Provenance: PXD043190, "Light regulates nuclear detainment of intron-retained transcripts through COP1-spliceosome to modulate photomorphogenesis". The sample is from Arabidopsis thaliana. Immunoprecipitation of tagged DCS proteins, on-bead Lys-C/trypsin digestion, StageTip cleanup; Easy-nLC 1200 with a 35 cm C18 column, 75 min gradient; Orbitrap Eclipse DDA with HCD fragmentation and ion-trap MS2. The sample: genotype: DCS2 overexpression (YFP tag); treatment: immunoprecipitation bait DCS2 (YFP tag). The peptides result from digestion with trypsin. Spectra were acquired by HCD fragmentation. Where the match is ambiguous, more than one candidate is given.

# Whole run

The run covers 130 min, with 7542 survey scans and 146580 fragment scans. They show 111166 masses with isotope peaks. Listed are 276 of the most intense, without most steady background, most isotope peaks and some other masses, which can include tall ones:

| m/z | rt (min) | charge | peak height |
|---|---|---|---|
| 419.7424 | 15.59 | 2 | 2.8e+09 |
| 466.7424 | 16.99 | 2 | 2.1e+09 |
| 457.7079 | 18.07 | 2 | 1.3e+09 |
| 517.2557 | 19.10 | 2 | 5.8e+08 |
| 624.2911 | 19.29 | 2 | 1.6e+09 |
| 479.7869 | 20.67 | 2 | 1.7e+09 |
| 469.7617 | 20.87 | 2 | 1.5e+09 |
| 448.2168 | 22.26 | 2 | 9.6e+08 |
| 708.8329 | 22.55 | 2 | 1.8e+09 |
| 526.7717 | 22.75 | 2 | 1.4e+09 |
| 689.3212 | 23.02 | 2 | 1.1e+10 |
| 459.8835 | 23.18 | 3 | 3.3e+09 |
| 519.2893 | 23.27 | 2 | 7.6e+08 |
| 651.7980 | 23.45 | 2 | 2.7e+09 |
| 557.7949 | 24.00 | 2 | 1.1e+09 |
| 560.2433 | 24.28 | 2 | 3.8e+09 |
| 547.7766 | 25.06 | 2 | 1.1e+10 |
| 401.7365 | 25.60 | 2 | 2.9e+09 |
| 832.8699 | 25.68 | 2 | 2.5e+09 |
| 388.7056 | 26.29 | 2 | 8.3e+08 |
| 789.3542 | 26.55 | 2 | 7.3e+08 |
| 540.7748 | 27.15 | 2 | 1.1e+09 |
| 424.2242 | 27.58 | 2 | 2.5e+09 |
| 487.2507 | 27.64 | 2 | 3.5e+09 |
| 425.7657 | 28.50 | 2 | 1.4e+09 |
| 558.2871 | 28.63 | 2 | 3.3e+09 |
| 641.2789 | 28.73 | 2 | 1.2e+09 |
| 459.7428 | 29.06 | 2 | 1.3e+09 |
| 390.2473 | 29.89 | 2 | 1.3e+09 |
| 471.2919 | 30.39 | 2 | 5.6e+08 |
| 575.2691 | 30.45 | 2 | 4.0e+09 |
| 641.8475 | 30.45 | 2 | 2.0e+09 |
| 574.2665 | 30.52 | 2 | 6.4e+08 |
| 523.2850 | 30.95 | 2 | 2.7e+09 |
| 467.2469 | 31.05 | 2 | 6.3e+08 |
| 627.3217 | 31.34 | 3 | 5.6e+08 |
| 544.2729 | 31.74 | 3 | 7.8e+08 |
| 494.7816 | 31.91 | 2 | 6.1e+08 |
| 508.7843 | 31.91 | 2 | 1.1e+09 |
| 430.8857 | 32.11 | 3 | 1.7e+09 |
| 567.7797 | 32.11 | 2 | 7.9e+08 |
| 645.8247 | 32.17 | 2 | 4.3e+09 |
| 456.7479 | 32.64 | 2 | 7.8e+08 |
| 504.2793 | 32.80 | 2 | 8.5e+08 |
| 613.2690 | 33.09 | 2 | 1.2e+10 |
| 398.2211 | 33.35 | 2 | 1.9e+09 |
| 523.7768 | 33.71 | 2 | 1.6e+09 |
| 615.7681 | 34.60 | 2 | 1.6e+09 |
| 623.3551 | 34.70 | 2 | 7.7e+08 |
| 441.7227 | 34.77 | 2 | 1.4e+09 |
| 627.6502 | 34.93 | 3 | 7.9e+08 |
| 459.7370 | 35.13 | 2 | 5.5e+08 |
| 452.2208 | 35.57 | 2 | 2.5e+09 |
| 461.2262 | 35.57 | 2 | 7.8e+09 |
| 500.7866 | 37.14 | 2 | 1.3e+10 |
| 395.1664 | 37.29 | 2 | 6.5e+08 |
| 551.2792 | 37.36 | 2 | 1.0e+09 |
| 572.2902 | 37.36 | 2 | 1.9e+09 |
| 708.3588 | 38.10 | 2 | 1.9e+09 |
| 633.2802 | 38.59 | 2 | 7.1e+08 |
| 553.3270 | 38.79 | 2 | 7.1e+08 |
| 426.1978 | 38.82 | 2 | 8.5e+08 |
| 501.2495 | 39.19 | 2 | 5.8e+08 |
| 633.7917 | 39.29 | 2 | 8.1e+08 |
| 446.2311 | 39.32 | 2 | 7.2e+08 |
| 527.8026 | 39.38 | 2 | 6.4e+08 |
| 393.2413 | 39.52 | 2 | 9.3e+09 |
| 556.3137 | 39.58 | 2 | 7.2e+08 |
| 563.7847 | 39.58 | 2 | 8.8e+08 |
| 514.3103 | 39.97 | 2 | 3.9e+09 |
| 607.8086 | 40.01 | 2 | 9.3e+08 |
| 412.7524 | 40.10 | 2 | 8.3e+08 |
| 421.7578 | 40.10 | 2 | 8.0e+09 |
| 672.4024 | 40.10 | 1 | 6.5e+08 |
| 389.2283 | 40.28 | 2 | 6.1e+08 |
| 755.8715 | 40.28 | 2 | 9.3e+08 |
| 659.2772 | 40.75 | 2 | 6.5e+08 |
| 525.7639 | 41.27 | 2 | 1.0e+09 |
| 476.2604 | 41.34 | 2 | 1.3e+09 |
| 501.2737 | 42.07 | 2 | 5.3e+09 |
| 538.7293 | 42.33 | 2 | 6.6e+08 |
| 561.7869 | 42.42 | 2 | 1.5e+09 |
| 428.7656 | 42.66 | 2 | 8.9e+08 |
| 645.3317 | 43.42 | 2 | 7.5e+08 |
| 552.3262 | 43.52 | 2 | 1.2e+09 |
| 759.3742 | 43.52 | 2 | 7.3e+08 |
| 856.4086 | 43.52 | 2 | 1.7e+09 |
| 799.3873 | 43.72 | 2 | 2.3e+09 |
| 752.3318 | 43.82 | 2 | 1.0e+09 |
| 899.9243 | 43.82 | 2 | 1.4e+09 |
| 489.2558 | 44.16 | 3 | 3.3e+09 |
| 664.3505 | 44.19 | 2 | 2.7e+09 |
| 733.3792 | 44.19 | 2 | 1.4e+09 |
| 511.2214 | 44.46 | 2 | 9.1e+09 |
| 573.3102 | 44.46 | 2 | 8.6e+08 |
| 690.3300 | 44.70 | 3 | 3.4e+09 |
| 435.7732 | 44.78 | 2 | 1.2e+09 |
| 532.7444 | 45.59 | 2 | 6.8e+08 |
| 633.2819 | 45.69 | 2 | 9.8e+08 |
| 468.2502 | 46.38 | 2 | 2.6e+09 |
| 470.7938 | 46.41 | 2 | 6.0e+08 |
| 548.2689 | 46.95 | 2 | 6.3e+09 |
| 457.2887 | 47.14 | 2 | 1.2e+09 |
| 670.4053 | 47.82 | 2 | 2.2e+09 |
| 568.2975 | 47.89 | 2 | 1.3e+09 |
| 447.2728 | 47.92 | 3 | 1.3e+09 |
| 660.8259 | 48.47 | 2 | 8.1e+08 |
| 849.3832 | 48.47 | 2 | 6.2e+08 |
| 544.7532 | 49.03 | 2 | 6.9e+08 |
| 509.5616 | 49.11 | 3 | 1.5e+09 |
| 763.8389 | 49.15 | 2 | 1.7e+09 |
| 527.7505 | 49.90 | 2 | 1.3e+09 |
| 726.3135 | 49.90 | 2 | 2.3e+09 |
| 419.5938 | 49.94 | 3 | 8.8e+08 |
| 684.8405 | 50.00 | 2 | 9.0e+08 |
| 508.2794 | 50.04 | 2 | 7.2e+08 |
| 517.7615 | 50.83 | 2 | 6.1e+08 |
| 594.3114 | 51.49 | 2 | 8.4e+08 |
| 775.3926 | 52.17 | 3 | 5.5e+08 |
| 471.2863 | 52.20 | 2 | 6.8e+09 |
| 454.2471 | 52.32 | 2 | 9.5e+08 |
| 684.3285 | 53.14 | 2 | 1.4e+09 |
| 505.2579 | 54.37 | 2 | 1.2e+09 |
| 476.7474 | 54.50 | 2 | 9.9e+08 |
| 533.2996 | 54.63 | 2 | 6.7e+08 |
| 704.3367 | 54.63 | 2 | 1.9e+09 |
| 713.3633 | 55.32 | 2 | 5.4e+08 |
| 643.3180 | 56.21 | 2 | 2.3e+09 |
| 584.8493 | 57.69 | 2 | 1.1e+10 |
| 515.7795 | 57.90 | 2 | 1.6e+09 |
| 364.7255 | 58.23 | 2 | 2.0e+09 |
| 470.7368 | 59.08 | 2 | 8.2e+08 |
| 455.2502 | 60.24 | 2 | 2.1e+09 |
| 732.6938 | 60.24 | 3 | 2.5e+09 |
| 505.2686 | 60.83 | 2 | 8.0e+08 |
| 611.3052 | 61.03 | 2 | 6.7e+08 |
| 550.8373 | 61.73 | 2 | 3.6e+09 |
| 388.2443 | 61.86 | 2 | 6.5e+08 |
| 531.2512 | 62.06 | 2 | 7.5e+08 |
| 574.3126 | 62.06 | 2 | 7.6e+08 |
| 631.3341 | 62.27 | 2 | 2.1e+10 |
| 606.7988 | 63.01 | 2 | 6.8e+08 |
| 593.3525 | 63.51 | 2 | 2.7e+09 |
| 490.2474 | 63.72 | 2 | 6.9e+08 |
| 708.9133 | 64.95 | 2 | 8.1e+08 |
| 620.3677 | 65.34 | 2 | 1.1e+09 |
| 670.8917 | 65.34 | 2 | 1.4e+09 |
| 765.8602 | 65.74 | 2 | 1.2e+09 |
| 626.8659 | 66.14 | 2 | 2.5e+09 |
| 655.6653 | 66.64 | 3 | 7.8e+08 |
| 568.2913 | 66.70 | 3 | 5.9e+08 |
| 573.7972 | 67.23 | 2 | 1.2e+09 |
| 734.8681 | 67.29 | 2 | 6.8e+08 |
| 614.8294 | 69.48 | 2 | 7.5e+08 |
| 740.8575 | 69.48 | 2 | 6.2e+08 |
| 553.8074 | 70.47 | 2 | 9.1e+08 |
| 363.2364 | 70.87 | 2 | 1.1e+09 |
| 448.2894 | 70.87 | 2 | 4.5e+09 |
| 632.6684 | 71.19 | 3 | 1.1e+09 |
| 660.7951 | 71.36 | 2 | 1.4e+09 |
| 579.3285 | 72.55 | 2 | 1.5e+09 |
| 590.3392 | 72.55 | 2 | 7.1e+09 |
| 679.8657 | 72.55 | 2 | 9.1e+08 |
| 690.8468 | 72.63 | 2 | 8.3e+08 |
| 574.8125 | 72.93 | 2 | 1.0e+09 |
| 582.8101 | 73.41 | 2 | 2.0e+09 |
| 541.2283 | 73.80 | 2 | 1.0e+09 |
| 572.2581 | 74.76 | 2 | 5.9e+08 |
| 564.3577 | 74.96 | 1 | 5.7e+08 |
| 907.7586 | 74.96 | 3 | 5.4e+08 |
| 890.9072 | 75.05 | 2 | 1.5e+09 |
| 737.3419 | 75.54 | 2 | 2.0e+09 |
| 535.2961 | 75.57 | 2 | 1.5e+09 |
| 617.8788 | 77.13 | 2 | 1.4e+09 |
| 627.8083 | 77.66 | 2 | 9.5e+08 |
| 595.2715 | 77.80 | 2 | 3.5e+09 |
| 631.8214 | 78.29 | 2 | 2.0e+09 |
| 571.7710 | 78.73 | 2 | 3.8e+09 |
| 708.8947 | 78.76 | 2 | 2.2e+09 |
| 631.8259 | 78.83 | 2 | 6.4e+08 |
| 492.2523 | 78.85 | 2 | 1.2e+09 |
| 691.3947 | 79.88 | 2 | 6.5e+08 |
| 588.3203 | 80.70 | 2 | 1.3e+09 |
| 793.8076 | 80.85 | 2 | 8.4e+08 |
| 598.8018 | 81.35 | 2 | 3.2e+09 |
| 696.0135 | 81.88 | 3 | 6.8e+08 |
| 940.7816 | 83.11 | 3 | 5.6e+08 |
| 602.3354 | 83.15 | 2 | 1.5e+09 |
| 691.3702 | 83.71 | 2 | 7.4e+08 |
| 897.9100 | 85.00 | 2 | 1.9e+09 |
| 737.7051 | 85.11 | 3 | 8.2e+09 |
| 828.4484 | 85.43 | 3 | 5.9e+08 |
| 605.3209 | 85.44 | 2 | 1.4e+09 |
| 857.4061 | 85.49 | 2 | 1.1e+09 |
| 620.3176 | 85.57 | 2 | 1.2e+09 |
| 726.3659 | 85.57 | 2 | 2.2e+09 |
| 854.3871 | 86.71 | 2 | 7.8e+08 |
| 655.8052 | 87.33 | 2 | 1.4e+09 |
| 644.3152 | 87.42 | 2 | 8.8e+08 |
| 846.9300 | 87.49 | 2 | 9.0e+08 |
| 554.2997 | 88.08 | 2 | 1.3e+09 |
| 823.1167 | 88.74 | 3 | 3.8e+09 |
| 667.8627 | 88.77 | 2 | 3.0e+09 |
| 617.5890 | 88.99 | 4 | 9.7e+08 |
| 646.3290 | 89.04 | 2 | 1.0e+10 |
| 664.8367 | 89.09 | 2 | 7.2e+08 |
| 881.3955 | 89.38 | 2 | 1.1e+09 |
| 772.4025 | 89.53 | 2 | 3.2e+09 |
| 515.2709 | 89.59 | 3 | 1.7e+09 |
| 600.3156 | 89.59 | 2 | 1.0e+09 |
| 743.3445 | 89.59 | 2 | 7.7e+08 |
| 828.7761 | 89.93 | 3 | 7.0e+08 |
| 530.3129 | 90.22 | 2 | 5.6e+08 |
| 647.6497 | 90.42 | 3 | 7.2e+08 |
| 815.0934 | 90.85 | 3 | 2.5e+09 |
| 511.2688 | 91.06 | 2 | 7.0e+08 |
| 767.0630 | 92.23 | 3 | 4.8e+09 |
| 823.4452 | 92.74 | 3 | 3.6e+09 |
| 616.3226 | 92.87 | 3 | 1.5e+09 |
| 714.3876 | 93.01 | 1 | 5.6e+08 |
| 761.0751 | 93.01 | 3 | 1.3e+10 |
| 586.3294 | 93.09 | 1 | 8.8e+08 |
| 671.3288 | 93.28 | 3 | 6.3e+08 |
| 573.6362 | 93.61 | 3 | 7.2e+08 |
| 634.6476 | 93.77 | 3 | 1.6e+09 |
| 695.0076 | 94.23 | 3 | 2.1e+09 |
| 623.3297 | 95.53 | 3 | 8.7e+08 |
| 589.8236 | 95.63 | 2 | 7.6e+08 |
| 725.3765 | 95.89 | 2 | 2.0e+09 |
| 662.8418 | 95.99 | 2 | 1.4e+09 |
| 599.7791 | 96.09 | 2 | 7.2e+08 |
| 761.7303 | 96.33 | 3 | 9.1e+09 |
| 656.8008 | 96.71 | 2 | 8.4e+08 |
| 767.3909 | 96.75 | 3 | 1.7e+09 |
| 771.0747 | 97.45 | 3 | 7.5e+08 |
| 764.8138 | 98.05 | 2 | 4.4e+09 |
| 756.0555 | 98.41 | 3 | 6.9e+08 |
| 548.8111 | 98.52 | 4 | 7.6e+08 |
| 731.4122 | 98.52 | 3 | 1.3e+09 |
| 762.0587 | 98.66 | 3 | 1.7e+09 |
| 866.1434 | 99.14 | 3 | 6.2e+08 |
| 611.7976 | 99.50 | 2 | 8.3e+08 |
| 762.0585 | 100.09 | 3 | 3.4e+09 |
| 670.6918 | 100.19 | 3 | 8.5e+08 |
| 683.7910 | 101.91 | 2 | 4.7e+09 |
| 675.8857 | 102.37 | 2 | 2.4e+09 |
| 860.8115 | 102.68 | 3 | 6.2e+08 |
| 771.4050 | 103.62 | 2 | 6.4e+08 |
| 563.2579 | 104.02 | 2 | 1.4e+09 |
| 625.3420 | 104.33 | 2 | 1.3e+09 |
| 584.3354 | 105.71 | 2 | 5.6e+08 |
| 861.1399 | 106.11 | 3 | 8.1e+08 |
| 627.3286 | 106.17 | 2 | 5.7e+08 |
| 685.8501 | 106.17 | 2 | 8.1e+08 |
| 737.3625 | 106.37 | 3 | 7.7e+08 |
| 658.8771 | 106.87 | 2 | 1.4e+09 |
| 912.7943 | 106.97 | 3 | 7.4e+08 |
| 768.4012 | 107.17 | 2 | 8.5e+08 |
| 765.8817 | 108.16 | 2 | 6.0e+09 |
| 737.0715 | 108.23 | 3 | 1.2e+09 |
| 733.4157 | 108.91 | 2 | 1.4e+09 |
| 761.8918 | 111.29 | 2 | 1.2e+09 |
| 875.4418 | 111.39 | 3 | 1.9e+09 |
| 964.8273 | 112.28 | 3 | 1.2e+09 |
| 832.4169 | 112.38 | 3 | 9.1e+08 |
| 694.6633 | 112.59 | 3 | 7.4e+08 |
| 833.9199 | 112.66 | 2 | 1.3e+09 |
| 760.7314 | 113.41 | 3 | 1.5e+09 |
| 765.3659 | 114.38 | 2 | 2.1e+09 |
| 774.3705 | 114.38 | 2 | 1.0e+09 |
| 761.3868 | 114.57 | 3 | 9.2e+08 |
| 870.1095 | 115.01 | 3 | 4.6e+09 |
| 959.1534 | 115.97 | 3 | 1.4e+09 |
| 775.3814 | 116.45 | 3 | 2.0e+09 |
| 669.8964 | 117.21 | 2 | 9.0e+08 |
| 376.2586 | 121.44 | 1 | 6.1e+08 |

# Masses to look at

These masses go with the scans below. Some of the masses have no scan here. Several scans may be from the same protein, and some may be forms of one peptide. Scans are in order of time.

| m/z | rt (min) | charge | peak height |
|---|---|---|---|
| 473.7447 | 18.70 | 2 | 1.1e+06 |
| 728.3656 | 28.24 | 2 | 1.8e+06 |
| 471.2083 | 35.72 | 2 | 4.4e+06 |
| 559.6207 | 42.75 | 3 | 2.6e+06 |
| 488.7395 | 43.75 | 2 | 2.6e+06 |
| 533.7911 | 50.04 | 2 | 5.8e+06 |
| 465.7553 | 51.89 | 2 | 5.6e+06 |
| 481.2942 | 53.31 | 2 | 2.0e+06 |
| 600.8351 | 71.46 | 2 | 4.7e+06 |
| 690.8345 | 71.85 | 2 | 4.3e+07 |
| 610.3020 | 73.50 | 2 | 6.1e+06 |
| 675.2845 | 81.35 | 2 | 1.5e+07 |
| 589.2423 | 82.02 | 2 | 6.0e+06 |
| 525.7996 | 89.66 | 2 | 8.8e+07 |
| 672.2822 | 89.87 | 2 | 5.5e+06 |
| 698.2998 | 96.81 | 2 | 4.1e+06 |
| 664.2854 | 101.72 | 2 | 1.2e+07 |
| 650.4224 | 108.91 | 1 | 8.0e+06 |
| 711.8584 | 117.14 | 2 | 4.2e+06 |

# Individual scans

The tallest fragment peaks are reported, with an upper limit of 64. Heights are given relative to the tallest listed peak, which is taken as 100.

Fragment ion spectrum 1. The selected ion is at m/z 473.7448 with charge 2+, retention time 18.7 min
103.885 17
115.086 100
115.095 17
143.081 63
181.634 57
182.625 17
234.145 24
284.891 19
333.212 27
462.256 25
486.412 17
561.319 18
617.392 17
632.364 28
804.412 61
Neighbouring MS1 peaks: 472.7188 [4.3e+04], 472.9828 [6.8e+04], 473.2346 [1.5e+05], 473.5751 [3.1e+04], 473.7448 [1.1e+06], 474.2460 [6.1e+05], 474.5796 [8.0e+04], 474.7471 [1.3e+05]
ID: AAGDAVEVSK (prob. 99%)
Identified fragments:
115.09  a2
143.08  b2
804.41  y8
632.36  y6
333.21  y3
462.26  y4
234.15  y2
561.32  y5

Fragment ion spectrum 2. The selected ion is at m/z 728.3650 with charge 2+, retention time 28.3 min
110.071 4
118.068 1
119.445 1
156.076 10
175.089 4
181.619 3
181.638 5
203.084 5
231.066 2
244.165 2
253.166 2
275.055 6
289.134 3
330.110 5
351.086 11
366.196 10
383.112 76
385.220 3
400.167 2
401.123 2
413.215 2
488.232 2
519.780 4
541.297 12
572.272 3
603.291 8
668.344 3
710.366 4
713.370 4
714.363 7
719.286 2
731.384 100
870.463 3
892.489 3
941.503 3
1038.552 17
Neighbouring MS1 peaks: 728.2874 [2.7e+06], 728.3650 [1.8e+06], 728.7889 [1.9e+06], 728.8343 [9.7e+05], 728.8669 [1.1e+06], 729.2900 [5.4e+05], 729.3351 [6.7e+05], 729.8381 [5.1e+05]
ID: MASQPAGGSKPPTVQ (prob. 90%)
Identified fragments:
1038.55  y11
541.30  y5
203.08  b2
175.09  a2
519.78  y11++
941.50  y10
870.46  y9
400.17  b4-H2O

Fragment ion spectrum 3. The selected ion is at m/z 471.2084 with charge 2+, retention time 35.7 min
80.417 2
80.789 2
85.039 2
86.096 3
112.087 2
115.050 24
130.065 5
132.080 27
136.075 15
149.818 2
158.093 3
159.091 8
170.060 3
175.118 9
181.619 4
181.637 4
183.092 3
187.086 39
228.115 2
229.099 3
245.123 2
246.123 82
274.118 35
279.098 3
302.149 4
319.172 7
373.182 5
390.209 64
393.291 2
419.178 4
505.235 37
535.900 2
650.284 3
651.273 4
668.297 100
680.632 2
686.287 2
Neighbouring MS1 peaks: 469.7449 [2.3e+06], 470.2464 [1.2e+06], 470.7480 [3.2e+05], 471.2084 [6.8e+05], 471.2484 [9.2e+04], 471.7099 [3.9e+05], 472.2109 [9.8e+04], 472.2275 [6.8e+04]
ID: SWYDAGSR (prob. 99%)
Identified fragments:
668.30  y6
246.12  a2
390.21  y4
505.24  y5
274.12  b2
136.08  imm(Y)
175.12  y1
159.09  imm(W)
319.17  y3
373.18  y4-NH3
651.27  y6-NH3
302.15  y3-NH3
650.28  y6-H2O
279.10  internal-YD
158.09  y1-NH3
112.09  imm(R-NH3)
245.12  y2-NH3

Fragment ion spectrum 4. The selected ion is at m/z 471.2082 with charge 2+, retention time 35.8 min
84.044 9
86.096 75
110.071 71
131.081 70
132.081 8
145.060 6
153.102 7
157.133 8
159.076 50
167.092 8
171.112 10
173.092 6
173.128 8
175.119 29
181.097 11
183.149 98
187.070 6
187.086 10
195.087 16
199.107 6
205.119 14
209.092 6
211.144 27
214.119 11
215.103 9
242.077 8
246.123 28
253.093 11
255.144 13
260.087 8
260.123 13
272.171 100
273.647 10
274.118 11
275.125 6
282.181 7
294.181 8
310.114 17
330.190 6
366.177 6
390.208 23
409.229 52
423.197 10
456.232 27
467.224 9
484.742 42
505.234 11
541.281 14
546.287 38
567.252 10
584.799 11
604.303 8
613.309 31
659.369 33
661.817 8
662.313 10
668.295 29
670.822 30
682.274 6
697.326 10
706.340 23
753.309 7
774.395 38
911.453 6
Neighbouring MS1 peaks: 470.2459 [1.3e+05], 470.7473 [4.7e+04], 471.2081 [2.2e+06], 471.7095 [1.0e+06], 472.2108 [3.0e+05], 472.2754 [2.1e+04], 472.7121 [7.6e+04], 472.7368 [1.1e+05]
Same precursor as scan 3 and at about the same time. The peaks in common include that scan's b2, y1, y4, y5 and y6.
ID: SWYDAGSR (prob. 65%) / other (prob. 35%)
Identified fragments:
668.30  y6
175.12  y1
246.12  a2
390.21  y4
274.12  b2
505.23  y5

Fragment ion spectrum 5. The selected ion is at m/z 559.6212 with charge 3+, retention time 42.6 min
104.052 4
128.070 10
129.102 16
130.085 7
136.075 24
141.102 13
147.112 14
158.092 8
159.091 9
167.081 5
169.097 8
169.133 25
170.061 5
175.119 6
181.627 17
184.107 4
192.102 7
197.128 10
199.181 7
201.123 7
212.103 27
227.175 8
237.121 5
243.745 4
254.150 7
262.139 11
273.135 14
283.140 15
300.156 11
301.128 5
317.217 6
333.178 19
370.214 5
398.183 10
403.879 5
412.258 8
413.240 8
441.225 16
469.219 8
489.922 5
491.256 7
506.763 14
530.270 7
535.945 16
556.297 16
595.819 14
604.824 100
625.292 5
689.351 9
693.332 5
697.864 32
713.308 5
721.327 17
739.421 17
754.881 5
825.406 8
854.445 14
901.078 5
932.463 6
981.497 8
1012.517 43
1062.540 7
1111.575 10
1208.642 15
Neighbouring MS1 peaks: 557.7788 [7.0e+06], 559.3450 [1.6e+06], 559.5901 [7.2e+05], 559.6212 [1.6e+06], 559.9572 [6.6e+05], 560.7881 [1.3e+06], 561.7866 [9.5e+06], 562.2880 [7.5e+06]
ID: APNWPVGTDGNRPPAK (prob. 99%)
Identified fragments:
604.82  y12++
1012.52  y10
697.86  y13++
212.10  internal-PN
169.13  internal-PV-CO
739.42  y7
441.23  a4
556.30  y11++
129.10  y1-H2O
535.95  y15+++
1208.64  y12
283.14  b3
273.14  internal-NW-CO
506.76  y10++
595.82  y12-H2O++
147.11  y1
854.45  y8
141.10  a2
197.13  internal-PV
1111.58  y11
398.18  internal-PNW
689.35  y13-NH3++
159.09  imm(W)
469.22  b4
412.26  y4
169.10  b2
254.15  internal-PVG
130.09  y1-NH3
201.12  y2-NH3
370.21  y7++
754.88  y14++
301.13  internal-NW
184.11  internal-PN-CO

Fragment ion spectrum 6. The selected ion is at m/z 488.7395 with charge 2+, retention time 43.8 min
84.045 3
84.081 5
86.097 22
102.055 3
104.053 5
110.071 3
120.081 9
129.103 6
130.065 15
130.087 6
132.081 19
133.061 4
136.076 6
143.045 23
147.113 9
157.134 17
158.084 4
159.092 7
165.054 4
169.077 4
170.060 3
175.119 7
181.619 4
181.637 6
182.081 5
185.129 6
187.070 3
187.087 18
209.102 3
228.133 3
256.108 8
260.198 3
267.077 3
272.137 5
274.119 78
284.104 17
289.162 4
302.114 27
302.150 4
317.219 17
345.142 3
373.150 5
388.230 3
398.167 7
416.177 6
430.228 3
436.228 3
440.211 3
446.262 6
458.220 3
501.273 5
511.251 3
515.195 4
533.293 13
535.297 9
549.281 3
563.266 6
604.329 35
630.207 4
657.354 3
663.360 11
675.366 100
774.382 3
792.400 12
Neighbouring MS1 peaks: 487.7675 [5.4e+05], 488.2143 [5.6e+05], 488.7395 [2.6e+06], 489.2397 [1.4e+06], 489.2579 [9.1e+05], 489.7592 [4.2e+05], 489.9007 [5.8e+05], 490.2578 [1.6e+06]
ID: DWAASEGIK (prob. 99%)
Identified fragments:
675.37  y7
274.12  a2
604.33  y6
302.11  b2
86.10  imm(L/I)
317.22  y3
284.10  b2-H2O
533.29  y5
147.11  y1
159.09  imm(W)
130.09  y1-NH3
129.10  y1-H2O
446.26  y4
373.15  b3
84.08  imm(K-NH3)
260.20  y2
345.14  internal-ASEG
187.07  internal-EG
657.35  y7-H2O
84.05  imm(E-H2O)
102.06  imm(E)

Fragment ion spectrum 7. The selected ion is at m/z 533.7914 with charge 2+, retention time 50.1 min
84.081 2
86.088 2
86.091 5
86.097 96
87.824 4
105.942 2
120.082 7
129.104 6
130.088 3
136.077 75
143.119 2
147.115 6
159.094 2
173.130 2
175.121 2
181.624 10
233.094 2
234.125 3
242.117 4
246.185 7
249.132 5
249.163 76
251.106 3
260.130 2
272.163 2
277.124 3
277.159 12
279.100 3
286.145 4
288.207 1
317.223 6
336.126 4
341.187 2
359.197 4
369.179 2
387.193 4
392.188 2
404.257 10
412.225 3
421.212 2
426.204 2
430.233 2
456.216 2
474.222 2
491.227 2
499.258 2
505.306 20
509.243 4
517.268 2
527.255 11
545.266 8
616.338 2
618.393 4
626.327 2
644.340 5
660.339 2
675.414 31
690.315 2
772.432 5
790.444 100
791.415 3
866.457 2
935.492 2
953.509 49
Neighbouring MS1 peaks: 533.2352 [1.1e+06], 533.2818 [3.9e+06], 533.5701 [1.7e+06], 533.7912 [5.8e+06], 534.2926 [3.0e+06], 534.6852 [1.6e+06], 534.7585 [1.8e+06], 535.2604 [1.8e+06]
ID: IYDGITSAVK (prob. 99%)
Identified fragments:
790.44  y8
86.10  imm(L/I)
249.16  a2
136.08  imm(Y)
953.51  y9
675.41  y7
505.31  y5
277.16  b2
404.26  y4
246.19  y2
317.22  y3
129.10  y1-H2O
147.12  y1
772.43  y8-H2O
286.15  internal-DGI
387.19  internal-DGIT
336.13  internal-YDG
242.12  internal-TSA-H2O
618.39  y6
359.20  internal-GITS
251.11  internal-YD-CO
279.10  internal-YD
130.09  y1-NH3
392.19  b3
84.08  imm(K-NH3)
260.13  internal-TSA
935.49  y9-H2O
272.16  internal-GIT

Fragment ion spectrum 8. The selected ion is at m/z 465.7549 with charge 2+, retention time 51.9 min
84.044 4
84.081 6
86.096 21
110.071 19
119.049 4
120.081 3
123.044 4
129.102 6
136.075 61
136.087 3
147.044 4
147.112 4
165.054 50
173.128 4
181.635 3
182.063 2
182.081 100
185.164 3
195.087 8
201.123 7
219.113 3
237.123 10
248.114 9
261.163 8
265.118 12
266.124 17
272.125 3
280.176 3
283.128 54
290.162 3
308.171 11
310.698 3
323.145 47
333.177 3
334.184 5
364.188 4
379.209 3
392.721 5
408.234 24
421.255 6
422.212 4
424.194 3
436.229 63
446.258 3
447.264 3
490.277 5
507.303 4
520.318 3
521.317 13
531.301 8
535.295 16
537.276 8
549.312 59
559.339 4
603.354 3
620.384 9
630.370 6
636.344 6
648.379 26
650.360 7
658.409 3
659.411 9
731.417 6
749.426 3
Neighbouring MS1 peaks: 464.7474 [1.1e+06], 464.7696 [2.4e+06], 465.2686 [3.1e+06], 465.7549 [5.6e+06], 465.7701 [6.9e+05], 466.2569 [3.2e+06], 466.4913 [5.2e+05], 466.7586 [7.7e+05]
ID: GAHGIIVTY (prob. 99%)
Identified fragments:
182.08  y1
436.23  b5
136.08  imm(Y)
549.31  b6
283.13  y2
323.15  b4
648.38  b7
408.23  a5
86.10  imm(L/I)
110.07  imm(H)
266.12  b3
521.32  a6
265.12  y2-H2O
308.17  internal-HGI
620.38  a7
248.11  b3-H2O
531.30  b6-H2O
195.09  internal-HG
201.12  internal-VT
731.42  b8-H2O
630.37  b7-H2O
421.26  internal-HGII
392.72  y7-H2O++
173.13  internal-VT-CO
364.19  y3-H2O
749.43  b8
379.21  internal-AHGI

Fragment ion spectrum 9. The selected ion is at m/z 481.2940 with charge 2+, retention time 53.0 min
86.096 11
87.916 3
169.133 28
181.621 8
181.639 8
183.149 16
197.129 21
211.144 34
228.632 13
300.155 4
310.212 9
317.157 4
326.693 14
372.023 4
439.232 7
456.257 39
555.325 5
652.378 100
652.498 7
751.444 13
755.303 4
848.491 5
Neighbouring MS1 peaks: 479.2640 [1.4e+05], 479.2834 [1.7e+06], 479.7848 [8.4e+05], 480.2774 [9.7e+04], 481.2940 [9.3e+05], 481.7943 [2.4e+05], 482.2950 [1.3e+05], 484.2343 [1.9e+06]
ID: IPVPVPPSR (prob. 99%)
Identified fragments:
652.38  y6
456.26  y4
211.14  b2
169.13  internal-PV-CO
197.13  internal-PV
183.15  a2
326.69  y6++
751.44  y7
228.63  y4++
86.10  imm(L/I)
310.21  b3
439.23  y4-NH3
848.49  y8
555.33  y5

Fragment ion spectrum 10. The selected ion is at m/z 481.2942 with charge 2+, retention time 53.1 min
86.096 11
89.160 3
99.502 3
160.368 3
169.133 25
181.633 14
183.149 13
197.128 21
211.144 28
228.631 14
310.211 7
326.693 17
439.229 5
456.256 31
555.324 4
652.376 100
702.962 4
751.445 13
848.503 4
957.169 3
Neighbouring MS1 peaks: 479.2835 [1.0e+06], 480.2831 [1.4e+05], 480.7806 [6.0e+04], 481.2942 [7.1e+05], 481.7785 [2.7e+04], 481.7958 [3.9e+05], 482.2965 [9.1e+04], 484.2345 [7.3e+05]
The same precursor as scan 9 and at about the same time. The peaks in common include scan 9's b3, y4, y4++, y5, y6, y6++, y7 and y8.
ID: IPVPVPPSR (prob. 99%)
Identified fragments:
652.38  y6
456.26  y4
211.14  b2
169.13  internal-PV-CO
197.13  internal-PV
326.69  y6++
228.63  y4++
751.45  y7
183.15  a2
86.10  imm(L/I)
310.21  b3
439.23  y4-NH3
555.32  y5
848.50  y8

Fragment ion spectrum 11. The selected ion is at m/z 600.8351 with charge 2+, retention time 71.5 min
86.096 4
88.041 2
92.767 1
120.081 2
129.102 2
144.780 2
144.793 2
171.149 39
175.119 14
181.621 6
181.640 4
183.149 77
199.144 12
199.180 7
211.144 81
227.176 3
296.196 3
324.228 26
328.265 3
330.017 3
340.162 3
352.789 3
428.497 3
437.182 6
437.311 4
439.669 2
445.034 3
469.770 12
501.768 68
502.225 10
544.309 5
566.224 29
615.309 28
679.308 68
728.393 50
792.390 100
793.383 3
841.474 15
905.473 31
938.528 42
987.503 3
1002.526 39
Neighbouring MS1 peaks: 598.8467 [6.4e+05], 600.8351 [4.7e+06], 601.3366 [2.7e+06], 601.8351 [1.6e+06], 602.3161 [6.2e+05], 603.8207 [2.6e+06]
ID: VVPLIIEM[Oxidation]DR (prob. 99%)
Identified fragments:
792.39  y6
211.14  internal-PL
183.15  internal-PL-CO
501.77  y8++
679.31  y5
728.39  y6-CH4SO
938.53  y8-CH4SO
171.15  a2
1002.53  y8
905.47  y7
566.22  y4
615.31  y5-CH4SO
324.23  internal-PLI
841.47  y7-CH4SO
175.12  y1
469.77  y8-CH4SO++
199.14  b2
502.23  y4-CH4SO
199.18  internal-LI-CO
437.18  y3
437.31  internal-PLII
86.10  imm(L/I)
227.18  internal-LI
296.20  b3
340.16  y5++

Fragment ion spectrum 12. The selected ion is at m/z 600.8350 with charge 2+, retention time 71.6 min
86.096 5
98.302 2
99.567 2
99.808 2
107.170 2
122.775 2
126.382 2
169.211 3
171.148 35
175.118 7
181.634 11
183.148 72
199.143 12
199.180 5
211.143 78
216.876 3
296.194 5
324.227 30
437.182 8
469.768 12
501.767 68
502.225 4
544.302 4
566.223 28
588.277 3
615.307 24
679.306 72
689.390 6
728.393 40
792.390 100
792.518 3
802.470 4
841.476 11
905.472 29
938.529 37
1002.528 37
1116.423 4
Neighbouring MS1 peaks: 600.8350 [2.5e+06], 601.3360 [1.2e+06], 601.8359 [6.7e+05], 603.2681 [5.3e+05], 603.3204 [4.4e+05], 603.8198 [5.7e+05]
Same precursor as scan 11 and at about the same time. Recurring here: that scan's y1, y3, y4, y5, y6, y7, y8 and y8++.
ID: VVPLIIEM[Oxidation]DR (prob. 99%)
Identified fragments:
792.39  y6
211.14  internal-PL
183.15  internal-PL-CO
679.31  y5
501.77  y8++
728.39  y6-CH4SO
938.53  y8-CH4SO
1002.53  y8
171.15  a2
324.23  internal-PLI
905.47  y7
566.22  y4
615.31  y5-CH4SO
199.14  b2
469.77  y8-CH4SO++
841.48  y7-CH4SO
437.18  y3
175.12  y1
86.10  imm(L/I)
296.19  b3
502.23  y4-CH4SO

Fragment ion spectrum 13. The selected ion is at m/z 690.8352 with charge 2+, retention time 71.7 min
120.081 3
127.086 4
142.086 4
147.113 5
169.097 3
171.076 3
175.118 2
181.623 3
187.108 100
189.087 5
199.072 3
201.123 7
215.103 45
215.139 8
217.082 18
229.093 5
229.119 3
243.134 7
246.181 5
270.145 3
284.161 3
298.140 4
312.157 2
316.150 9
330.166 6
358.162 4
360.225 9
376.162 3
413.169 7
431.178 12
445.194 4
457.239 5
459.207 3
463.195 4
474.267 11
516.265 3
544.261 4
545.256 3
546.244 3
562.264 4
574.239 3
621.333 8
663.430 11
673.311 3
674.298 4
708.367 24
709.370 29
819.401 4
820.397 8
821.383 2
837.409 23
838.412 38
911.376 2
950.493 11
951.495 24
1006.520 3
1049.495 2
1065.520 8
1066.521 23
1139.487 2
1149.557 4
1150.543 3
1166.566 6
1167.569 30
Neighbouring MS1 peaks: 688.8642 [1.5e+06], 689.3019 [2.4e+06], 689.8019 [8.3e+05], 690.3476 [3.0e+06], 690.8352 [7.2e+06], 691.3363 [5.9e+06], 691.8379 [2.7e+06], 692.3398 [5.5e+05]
ID: DVTDLESFNNVK (prob. 99%)
Identified fragments:
187.11  a2
215.10  b2
708.37  y6
837.41  y7
217.08  internal-TD
431.18  b4
474.27  y4
950.49  y8
360.23  y3
316.15  b3
621.33  y5
215.14  internal-LE-CO
1065.52  y9
243.13  internal-LE
201.12  internal-VT
413.17  b4-H2O
330.17  internal-TDL
1166.57  y10
147.11  y1
246.18  y2
189.09  internal-TD-CO
457.24  y4-NH3
229.09  internal-NN
298.14  b3-H2O
819.40  y7-H2O
544.26  b5
358.16  internal-DLE
445.19  internal-DLES
463.20  internal-SFNN
516.27  a5
229.12  internal-DL
376.16  internal-FNN
459.21  internal-TDLE
199.07  internal-TD-H2O
120.08  imm(F)
312.16  internal-TDL-H2O

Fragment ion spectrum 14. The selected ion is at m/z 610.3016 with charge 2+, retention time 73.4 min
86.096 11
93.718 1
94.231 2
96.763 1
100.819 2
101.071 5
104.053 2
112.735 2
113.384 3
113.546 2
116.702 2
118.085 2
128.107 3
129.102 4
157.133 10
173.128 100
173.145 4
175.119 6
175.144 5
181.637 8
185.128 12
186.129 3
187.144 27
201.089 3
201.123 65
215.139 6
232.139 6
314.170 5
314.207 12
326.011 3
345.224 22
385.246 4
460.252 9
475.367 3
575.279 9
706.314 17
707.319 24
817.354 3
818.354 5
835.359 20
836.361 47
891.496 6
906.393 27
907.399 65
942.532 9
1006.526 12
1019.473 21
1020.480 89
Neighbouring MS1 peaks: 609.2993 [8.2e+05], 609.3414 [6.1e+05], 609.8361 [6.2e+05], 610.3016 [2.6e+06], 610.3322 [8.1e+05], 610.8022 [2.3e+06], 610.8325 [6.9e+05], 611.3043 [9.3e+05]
ID: TVLAEMDDLGR (prob. 99%)
Identified fragments:
173.13  a2
201.12  b2
906.39  y8
345.22  y3
1019.47  y9
835.36  y7
706.31  y6
314.21  b3
185.13  internal-LA
86.10  imm(L/I)
157.13  internal-LA-CO
575.28  y5
460.25  y4
175.12  y1
232.14  y2
314.17  internal-LAE
385.25  b4
817.35  y7-H2O
186.13  internal-LA isotope
104.05  imm(M)

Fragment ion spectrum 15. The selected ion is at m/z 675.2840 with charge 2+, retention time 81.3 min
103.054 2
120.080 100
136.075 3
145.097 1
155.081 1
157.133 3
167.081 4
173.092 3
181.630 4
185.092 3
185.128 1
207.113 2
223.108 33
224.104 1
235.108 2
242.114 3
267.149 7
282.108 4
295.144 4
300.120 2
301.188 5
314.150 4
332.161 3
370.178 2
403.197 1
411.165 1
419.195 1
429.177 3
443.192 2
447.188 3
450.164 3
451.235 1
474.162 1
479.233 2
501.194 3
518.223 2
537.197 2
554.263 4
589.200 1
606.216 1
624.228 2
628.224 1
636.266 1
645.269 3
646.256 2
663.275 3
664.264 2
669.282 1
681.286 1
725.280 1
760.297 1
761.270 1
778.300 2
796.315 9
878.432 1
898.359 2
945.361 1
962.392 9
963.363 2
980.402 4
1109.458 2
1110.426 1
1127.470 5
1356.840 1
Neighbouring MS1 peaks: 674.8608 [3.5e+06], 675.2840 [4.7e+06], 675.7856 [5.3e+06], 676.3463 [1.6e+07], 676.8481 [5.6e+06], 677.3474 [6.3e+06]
ID: ATSSNGYDPSFFG (prob. 99%)
Identified fragments:
120.08  imm(F)
223.11  y2
962.39  b10-H2O
796.32  b8
267.15  internal-FF-CO
1127.47  b11
980.40  b10
282.11  internal-DPS-H2O
167.08  internal-PS-H2O
295.14  internal-FF
314.15  internal-PSF-H2O
554.26  y5
501.19  b6-NH3
173.09  b2
136.08  imm(Y)
663.28  b7-H2O
332.16  internal-PSF
447.19  internal-DPSF
185.09  internal-PS
242.11  b3-H2O
450.16  internal-NGYD
1109.46  b11-H2O
518.22  b6
300.12  internal-DPS
778.30  b8-H2O
235.11  internal-SF
207.11  internal-SF-CO
664.26  b7-NH3
479.23  internal-PSFF
963.36  b10-NH3
370.18  y3
443.19  b5-H2O
145.10  a2
681.29  b7
155.08  b2-H2O

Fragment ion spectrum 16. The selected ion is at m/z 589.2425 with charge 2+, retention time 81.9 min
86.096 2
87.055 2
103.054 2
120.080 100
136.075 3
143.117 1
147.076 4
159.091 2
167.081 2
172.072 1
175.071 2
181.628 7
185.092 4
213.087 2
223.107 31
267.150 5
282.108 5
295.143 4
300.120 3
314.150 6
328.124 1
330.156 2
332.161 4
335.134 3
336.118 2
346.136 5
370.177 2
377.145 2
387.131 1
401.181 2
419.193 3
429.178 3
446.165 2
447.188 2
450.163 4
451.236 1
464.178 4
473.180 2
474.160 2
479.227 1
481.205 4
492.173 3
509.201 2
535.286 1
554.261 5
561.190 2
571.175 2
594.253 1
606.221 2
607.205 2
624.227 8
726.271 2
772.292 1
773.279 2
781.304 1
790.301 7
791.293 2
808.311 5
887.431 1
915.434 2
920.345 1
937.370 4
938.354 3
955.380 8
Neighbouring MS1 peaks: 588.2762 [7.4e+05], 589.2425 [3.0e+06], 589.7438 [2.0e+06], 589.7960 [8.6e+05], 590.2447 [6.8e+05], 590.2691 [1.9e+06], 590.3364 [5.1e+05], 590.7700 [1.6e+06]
Relative to scan 15, this peptide measures about 172.08 Da lighter. Recurring here: scan 15's y2, y3 and y5. Shifted by that mass: scan 15's b6 to 346.14 (b4 here), b7 to 509.20 (b5 here), b8 to 624.23 (b6 here), b10 to 808.31 (b8 here), b11 to 955.38 (b9 here).
ID: SSNGYDPSFFG (prob. 99%)
Identified fragments:
120.08  imm(F)
223.11  y2
624.23  b6
955.38  b9
790.30  b8-H2O
314.15  internal-PSF-H2O
267.15  internal-FF-CO
282.11  internal-DPS-H2O
808.31  b8
346.14  b4
554.26  y5
937.37  b9-H2O
481.21  a5
147.08  a2
295.14  internal-FF
450.16  internal-NGYD
332.16  internal-PSF
185.09  internal-PS
300.12  internal-DPS
938.35  b9-NH3
136.08  imm(Y)
492.17  b5-NH3
335.13  internal-NGY
509.20  b5
167.08  internal-PS-H2O
607.21  b6-NH3
175.07  b2
447.19  internal-DPSF
370.18  y3
606.22  b6-H2O
213.09  internal-DP
87.06  imm(N)
791.29  b8-NH3
336.12  internal-GYD
172.07  internal-NG
479.23  internal-PSFF
328.12  b4-H2O

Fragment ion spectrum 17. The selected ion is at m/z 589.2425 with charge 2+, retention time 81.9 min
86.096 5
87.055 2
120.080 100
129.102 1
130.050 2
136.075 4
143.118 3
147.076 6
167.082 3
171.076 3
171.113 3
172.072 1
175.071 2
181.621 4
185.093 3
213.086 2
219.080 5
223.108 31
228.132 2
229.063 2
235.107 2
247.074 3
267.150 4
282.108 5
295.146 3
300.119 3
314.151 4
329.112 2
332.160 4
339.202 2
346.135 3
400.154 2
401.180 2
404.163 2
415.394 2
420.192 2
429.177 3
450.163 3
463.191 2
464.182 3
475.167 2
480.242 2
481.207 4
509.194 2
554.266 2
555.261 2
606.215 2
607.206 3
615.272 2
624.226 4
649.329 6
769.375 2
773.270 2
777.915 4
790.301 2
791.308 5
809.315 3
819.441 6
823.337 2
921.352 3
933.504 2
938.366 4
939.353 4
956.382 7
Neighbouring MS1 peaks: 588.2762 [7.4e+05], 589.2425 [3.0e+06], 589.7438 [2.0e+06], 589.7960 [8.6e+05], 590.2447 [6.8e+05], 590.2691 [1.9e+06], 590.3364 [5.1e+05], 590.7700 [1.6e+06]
The same precursor as scan 16 and at about the same time. The peaks in common include scan 16's b2, b4, b5, b6, y2 and y5.
ID: SSNGYDPSFFG (prob. 99%)
Identified fragments:
120.08  imm(F)
223.11  y2
147.08  a2
282.11  internal-DPS-H2O
624.23  b6
267.15  internal-FF-CO
332.16  internal-PSF
136.08  imm(Y)
314.15  internal-PSF-H2O
481.21  a5
167.08  internal-PS-H2O
300.12  internal-DPS
450.16  internal-NGYD
346.14  b4
295.15  internal-FF
185.09  internal-PS
554.27  y5
790.30  b8-H2O
606.22  b6-H2O
213.09  internal-DP
235.11  internal-SF
87.06  imm(N)
509.19  b5
329.11  b4-NH3
175.07  b2
172.07  internal-NG

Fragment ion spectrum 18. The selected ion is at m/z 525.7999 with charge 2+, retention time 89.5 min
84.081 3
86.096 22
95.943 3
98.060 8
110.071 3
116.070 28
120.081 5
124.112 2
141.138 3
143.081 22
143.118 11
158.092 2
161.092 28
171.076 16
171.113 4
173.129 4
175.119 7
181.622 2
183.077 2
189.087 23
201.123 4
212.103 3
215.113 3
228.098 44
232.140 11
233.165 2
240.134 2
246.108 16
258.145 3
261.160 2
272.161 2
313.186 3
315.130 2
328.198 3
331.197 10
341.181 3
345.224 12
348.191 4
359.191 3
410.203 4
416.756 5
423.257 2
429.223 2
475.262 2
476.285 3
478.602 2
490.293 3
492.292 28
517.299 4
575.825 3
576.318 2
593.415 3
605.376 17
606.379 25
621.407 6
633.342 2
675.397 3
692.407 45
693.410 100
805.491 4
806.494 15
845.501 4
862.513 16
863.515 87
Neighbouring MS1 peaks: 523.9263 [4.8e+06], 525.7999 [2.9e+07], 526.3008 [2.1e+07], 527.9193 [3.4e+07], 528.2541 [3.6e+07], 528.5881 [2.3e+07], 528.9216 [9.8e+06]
ID: STGLSLFLGR (prob. 99%)
Identified fragments:
692.41  y6
228.10  b3-H2O
492.29  y4
161.09  a2
189.09  b2
86.10  imm(L/I)
605.38  y5
862.51  y8
171.08  b2-H2O
246.11  b3
345.22  y3
143.12  internal-GL-CO
232.14  y2
331.20  a4
175.12  y1
120.08  imm(F)
201.12  internal-LS
805.49  y7
171.11  internal-GL
348.19  internal-SLF
173.13  internal-LS-CO
359.19  b4
258.15  internal-GLS
341.18  b4-H2O
215.11  y2-NH3
328.20  y3-NH3
261.16  internal-LF
475.26  y4-NH3
158.09  y1-NH3
272.16  internal-TGL
240.13  internal-GLS-H2O
233.17  internal-LF-CO

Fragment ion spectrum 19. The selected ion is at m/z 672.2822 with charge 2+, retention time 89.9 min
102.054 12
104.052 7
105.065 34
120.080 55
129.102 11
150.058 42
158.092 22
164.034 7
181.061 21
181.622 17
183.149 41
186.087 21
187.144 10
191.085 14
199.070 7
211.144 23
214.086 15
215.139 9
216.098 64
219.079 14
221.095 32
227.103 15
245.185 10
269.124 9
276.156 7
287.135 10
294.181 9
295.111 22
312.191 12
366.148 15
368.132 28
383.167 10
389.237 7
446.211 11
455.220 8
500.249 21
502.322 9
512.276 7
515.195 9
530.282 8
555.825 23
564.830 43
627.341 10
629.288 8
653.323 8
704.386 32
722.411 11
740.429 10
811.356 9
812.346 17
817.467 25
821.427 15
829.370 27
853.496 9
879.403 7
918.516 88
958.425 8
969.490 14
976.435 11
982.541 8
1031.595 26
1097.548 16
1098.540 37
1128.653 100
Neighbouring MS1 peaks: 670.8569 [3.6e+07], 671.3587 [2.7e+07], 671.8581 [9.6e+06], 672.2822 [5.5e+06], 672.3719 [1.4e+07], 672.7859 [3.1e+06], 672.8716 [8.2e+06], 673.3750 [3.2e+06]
ID: NATNVEEAFM[Oxidation]AM (prob. 99%)
Identified fragments:
120.08  imm(F)
150.06  y1
221.10  y2
368.13  y3
829.37  b8
158.09  a2
500.25  b5
186.09  b2
812.35  b8-NH3
366.15  internal-AFM[Oxidation]
102.05  imm(E)
976.44  b9
287.14  b3
383.17  b4-H2O
811.36  b8-H2O
515.20  y4
269.12  b3-H2O
629.29  b6
958.43  b9-H2O
104.05  imm(M)

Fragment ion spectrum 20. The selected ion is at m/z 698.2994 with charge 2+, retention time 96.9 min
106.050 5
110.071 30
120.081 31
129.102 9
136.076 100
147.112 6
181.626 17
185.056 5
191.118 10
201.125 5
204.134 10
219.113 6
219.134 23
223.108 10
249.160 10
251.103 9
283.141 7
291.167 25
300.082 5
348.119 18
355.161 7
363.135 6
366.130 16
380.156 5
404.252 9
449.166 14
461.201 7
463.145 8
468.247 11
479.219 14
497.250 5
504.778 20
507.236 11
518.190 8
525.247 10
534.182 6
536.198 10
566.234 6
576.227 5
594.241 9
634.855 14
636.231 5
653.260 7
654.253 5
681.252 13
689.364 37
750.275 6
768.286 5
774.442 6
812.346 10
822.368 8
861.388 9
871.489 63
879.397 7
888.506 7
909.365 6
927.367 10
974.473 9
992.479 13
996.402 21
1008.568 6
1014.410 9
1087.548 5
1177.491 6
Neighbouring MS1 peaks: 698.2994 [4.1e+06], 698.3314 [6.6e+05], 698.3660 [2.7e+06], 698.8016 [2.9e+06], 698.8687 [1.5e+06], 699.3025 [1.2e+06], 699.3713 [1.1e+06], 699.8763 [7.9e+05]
ID: FADDSYLDSYIS (prob. 99%)
Identified fragments:
136.08  imm(Y)
120.08  imm(F)
219.13  y2
996.40  b9-H2O
348.12  internal-DSY-H2O
366.13  internal-DSY
449.17  b4
681.25  b6-H2O
812.35  b7
536.20  b5
191.12  a2
927.37  b8
1014.41  b9
518.19  b5-H2O
219.11  b2
909.37  b8-H2O
106.05  y1
201.13  y2-H2O

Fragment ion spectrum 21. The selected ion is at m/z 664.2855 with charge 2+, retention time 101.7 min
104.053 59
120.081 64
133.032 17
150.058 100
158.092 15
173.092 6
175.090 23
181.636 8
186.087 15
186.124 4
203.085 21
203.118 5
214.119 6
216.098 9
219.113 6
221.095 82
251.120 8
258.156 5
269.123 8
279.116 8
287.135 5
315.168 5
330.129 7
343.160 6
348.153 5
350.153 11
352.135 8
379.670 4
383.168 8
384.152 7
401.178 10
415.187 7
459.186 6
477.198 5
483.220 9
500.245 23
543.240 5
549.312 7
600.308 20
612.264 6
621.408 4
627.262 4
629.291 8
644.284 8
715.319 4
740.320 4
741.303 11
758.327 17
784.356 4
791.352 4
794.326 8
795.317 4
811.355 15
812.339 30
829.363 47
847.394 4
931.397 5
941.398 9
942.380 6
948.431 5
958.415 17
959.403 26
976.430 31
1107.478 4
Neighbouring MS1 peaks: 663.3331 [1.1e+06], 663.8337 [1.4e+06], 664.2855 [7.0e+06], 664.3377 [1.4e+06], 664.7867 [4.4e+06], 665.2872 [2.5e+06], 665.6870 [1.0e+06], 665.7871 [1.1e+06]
Against scan 19, the neutral mass is about 15.99 Da lighter. Recurring here: scan 19's b2, b3, b5, b6, b8, b9, y1 and y2. Moved by the same mass: that scan's y3 to 352.14.
ID: NATNVEEAFMAM (prob. 99%)
Identified fragments:
150.06  y1
221.10  y2
120.08  imm(F)
104.05  imm(M)
829.36  b8
976.43  b9
812.34  b8-NH3
959.40  b9-NH3
500.25  b5
203.09  y2-H2O
758.33  b7
811.36  b8-H2O
186.09  b2
158.09  a2
741.30  b7-NH3
350.15  internal-AFM
401.18  b4
216.10  internal-TN
483.22  b5-NH3
629.29  b6
269.12  b3-H2O
251.12  internal-FM-CO
352.14  y3
383.17  b4-H2O
279.12  internal-FM
384.15  b4-NH3
330.13  internal-EEA
612.26  b6-NH3
173.09  internal-AT
219.11  internal-AF
214.12  internal-NV
343.16  internal-NVE
348.15  internal-EAF
287.14  b3
477.20  internal-EEAF
315.17  internal-TNV
740.32  b7-H2O
1107.48  b10
186.12  internal-NV-CO

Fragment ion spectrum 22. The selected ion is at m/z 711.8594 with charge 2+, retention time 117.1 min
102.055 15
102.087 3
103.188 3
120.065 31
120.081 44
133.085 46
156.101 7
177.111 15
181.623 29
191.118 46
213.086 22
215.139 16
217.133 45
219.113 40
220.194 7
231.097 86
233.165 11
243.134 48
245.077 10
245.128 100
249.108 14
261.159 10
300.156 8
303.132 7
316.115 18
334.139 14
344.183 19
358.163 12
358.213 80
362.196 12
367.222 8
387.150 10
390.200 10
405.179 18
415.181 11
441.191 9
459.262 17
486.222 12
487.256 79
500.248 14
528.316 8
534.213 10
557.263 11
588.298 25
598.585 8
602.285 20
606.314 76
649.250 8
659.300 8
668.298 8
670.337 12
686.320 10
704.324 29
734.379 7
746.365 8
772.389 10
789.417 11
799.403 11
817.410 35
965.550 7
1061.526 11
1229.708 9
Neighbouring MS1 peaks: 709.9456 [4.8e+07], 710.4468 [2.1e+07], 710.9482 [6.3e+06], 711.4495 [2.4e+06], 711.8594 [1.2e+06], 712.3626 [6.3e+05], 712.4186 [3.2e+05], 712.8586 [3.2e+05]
ID: AFADELGIPFLET (prob. 99%)
Identified fragments:
231.10  y2-H2O
358.21  internal-IPF
487.26  internal-PFLE
606.31  y5
191.12  a2
120.08  imm(F)
219.11  b2
817.41  b8
120.07  y1
704.32  b7
588.30  y5-H2O
344.18  y3-H2O
405.18  b4
316.12  internal-ADE
102.06  y1-H2O
334.14  internal-FAD
249.11  y2
362.20  y3
358.16  internal-DEL
1061.53  b10
415.18  internal-DELG
799.40  b8-H2O
789.42  a8
686.32  b7-H2O
390.20  internal-FLE
534.21  b5
300.16  internal-ELG

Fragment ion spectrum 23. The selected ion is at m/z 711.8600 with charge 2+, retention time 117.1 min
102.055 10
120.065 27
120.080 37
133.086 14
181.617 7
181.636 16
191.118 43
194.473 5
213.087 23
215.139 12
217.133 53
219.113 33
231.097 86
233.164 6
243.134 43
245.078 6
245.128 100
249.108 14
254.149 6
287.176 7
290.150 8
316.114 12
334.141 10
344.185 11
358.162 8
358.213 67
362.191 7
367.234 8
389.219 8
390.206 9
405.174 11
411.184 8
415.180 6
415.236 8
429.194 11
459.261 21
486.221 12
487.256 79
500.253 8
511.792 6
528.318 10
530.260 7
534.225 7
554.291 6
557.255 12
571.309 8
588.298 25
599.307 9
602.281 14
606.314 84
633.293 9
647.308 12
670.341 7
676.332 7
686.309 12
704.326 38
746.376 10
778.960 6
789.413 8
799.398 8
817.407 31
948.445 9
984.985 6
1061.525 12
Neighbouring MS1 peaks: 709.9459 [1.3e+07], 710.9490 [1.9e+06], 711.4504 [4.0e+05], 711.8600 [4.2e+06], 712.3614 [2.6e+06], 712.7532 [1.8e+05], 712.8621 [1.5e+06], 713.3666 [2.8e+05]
The same precursor as scan 22 and at about the same time. Recurring here: scan 22's b5, b7, b8, b10, y1, y2, y3 and y5.
ID: AFADELGIPFLET (prob. 99%)
Identified fragments:
245.13  internal-PF
231.10  y2-H2O
606.31  y5
487.26  internal-PFLE
358.21  internal-IPF
217.13  internal-PF-CO
191.12  a2
243.13  internal-EL
704.33  b7
120.08  imm(F)
219.11  b2
817.41  b8
120.07  y1
588.30  y5-H2O
249.11  y2
686.31  b7-H2O
215.14  internal-EL-CO
316.11  internal-ADE
1061.53  b10
647.31  b6
405.17  b4
344.19  y3-H2O
429.19  internal-ADEL
334.14  internal-FAD
102.06  y1-H2O
358.16  internal-DEL
789.41  a8
799.40  b8-H2O
415.24  internal-GIPF
290.15  b3
676.33  a7
362.19  y3
534.23  b5
245.08  internal-DE
415.18  internal-DELG

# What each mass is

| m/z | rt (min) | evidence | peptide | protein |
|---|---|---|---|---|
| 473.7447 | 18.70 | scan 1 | AAGDAVEVSK | TOM9-2 |
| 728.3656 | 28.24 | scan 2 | MASQPAGGSKPPTVQ | RABD2C |
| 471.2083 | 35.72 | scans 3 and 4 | SWYDAGSR | LHCA6 |
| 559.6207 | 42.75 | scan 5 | APNWPVGTDGNRPPAK | Glutamate decarboxylase (A0A7G2ER20) |
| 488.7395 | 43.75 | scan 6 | DWAASEGIK | LACS7 |
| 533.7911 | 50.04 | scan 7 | IYDGITSAVK | LACS7 |
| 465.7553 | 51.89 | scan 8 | GAHGIIVTY | RABD2C (or a close relative) |
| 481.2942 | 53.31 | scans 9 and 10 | IPVPVPPSR | Glutamate decarboxylase (A0A7G2ER20) |
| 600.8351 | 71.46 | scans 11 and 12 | VVPLIIEM[Oxidation]DR | TOM9-2 |
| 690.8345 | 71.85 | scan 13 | DVTDLESFNNVK | RABD2C (or a close relative) |
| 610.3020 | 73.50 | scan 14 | TVLAEMDDLGR | LACS7 |
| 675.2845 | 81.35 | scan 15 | ATSSNGYDPSFFG | PSAG |
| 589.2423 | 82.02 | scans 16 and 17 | SSNGYDPSFFG | PSAG |
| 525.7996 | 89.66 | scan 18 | STGLSLFLGR | PSAG |
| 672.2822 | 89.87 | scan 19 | NATNVEEAFM[Oxidation]AM | RABD2C (or a close relative) |
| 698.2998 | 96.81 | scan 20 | FADDSYLDSYIS | RABD2C (or a close relative) |
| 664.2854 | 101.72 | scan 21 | NATNVEEAFMAM | RABD2C (or a close relative) |
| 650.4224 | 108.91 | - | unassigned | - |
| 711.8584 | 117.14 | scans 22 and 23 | AFADELGIPFLET | RABD2C (or a close relative) |

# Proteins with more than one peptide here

- Scans 1, 11 and 12: 2 peptides of Mitochondrial import receptor subunit TOM9-2 (TOM9-2, Q9FNC9). These scans cover residues 34-43 and 64-73 of its 99 residues.
- Scans 2, 8, 13, 19, 20, 21, 22 and 23: 6 peptides of Ras-related protein RABD2c (RABD2C, Q9SEH3). These scans cover residues 28-39, 80-100, 138-150, 154-165 and 173-187 of its 202 residues. 5 of the peptides could also come from a close relative.
- Scans 5, 9 and 10: 2 peptides of Glutamate decarboxylase (AT9943_LOCUS11328, A0A7G2ER20). These scans cover residues 355-379 of its 1102 residues.
- Scans 6, 7 and 14: 3 peptides of Long chain acyl-CoA synthetase 7, peroxisomal (LACS7, Q8LKS5). These scans cover residues 362-371, 603-611 and 627-637 of its 700 residues.
- Scans 15, 16, 17 and 18: 3 peptides of Photosystem I reaction center subunit V, chloroplastic (PSAG, Q9S7N7). These scans cover residues 71-80 and 148-160 of its 160 residues.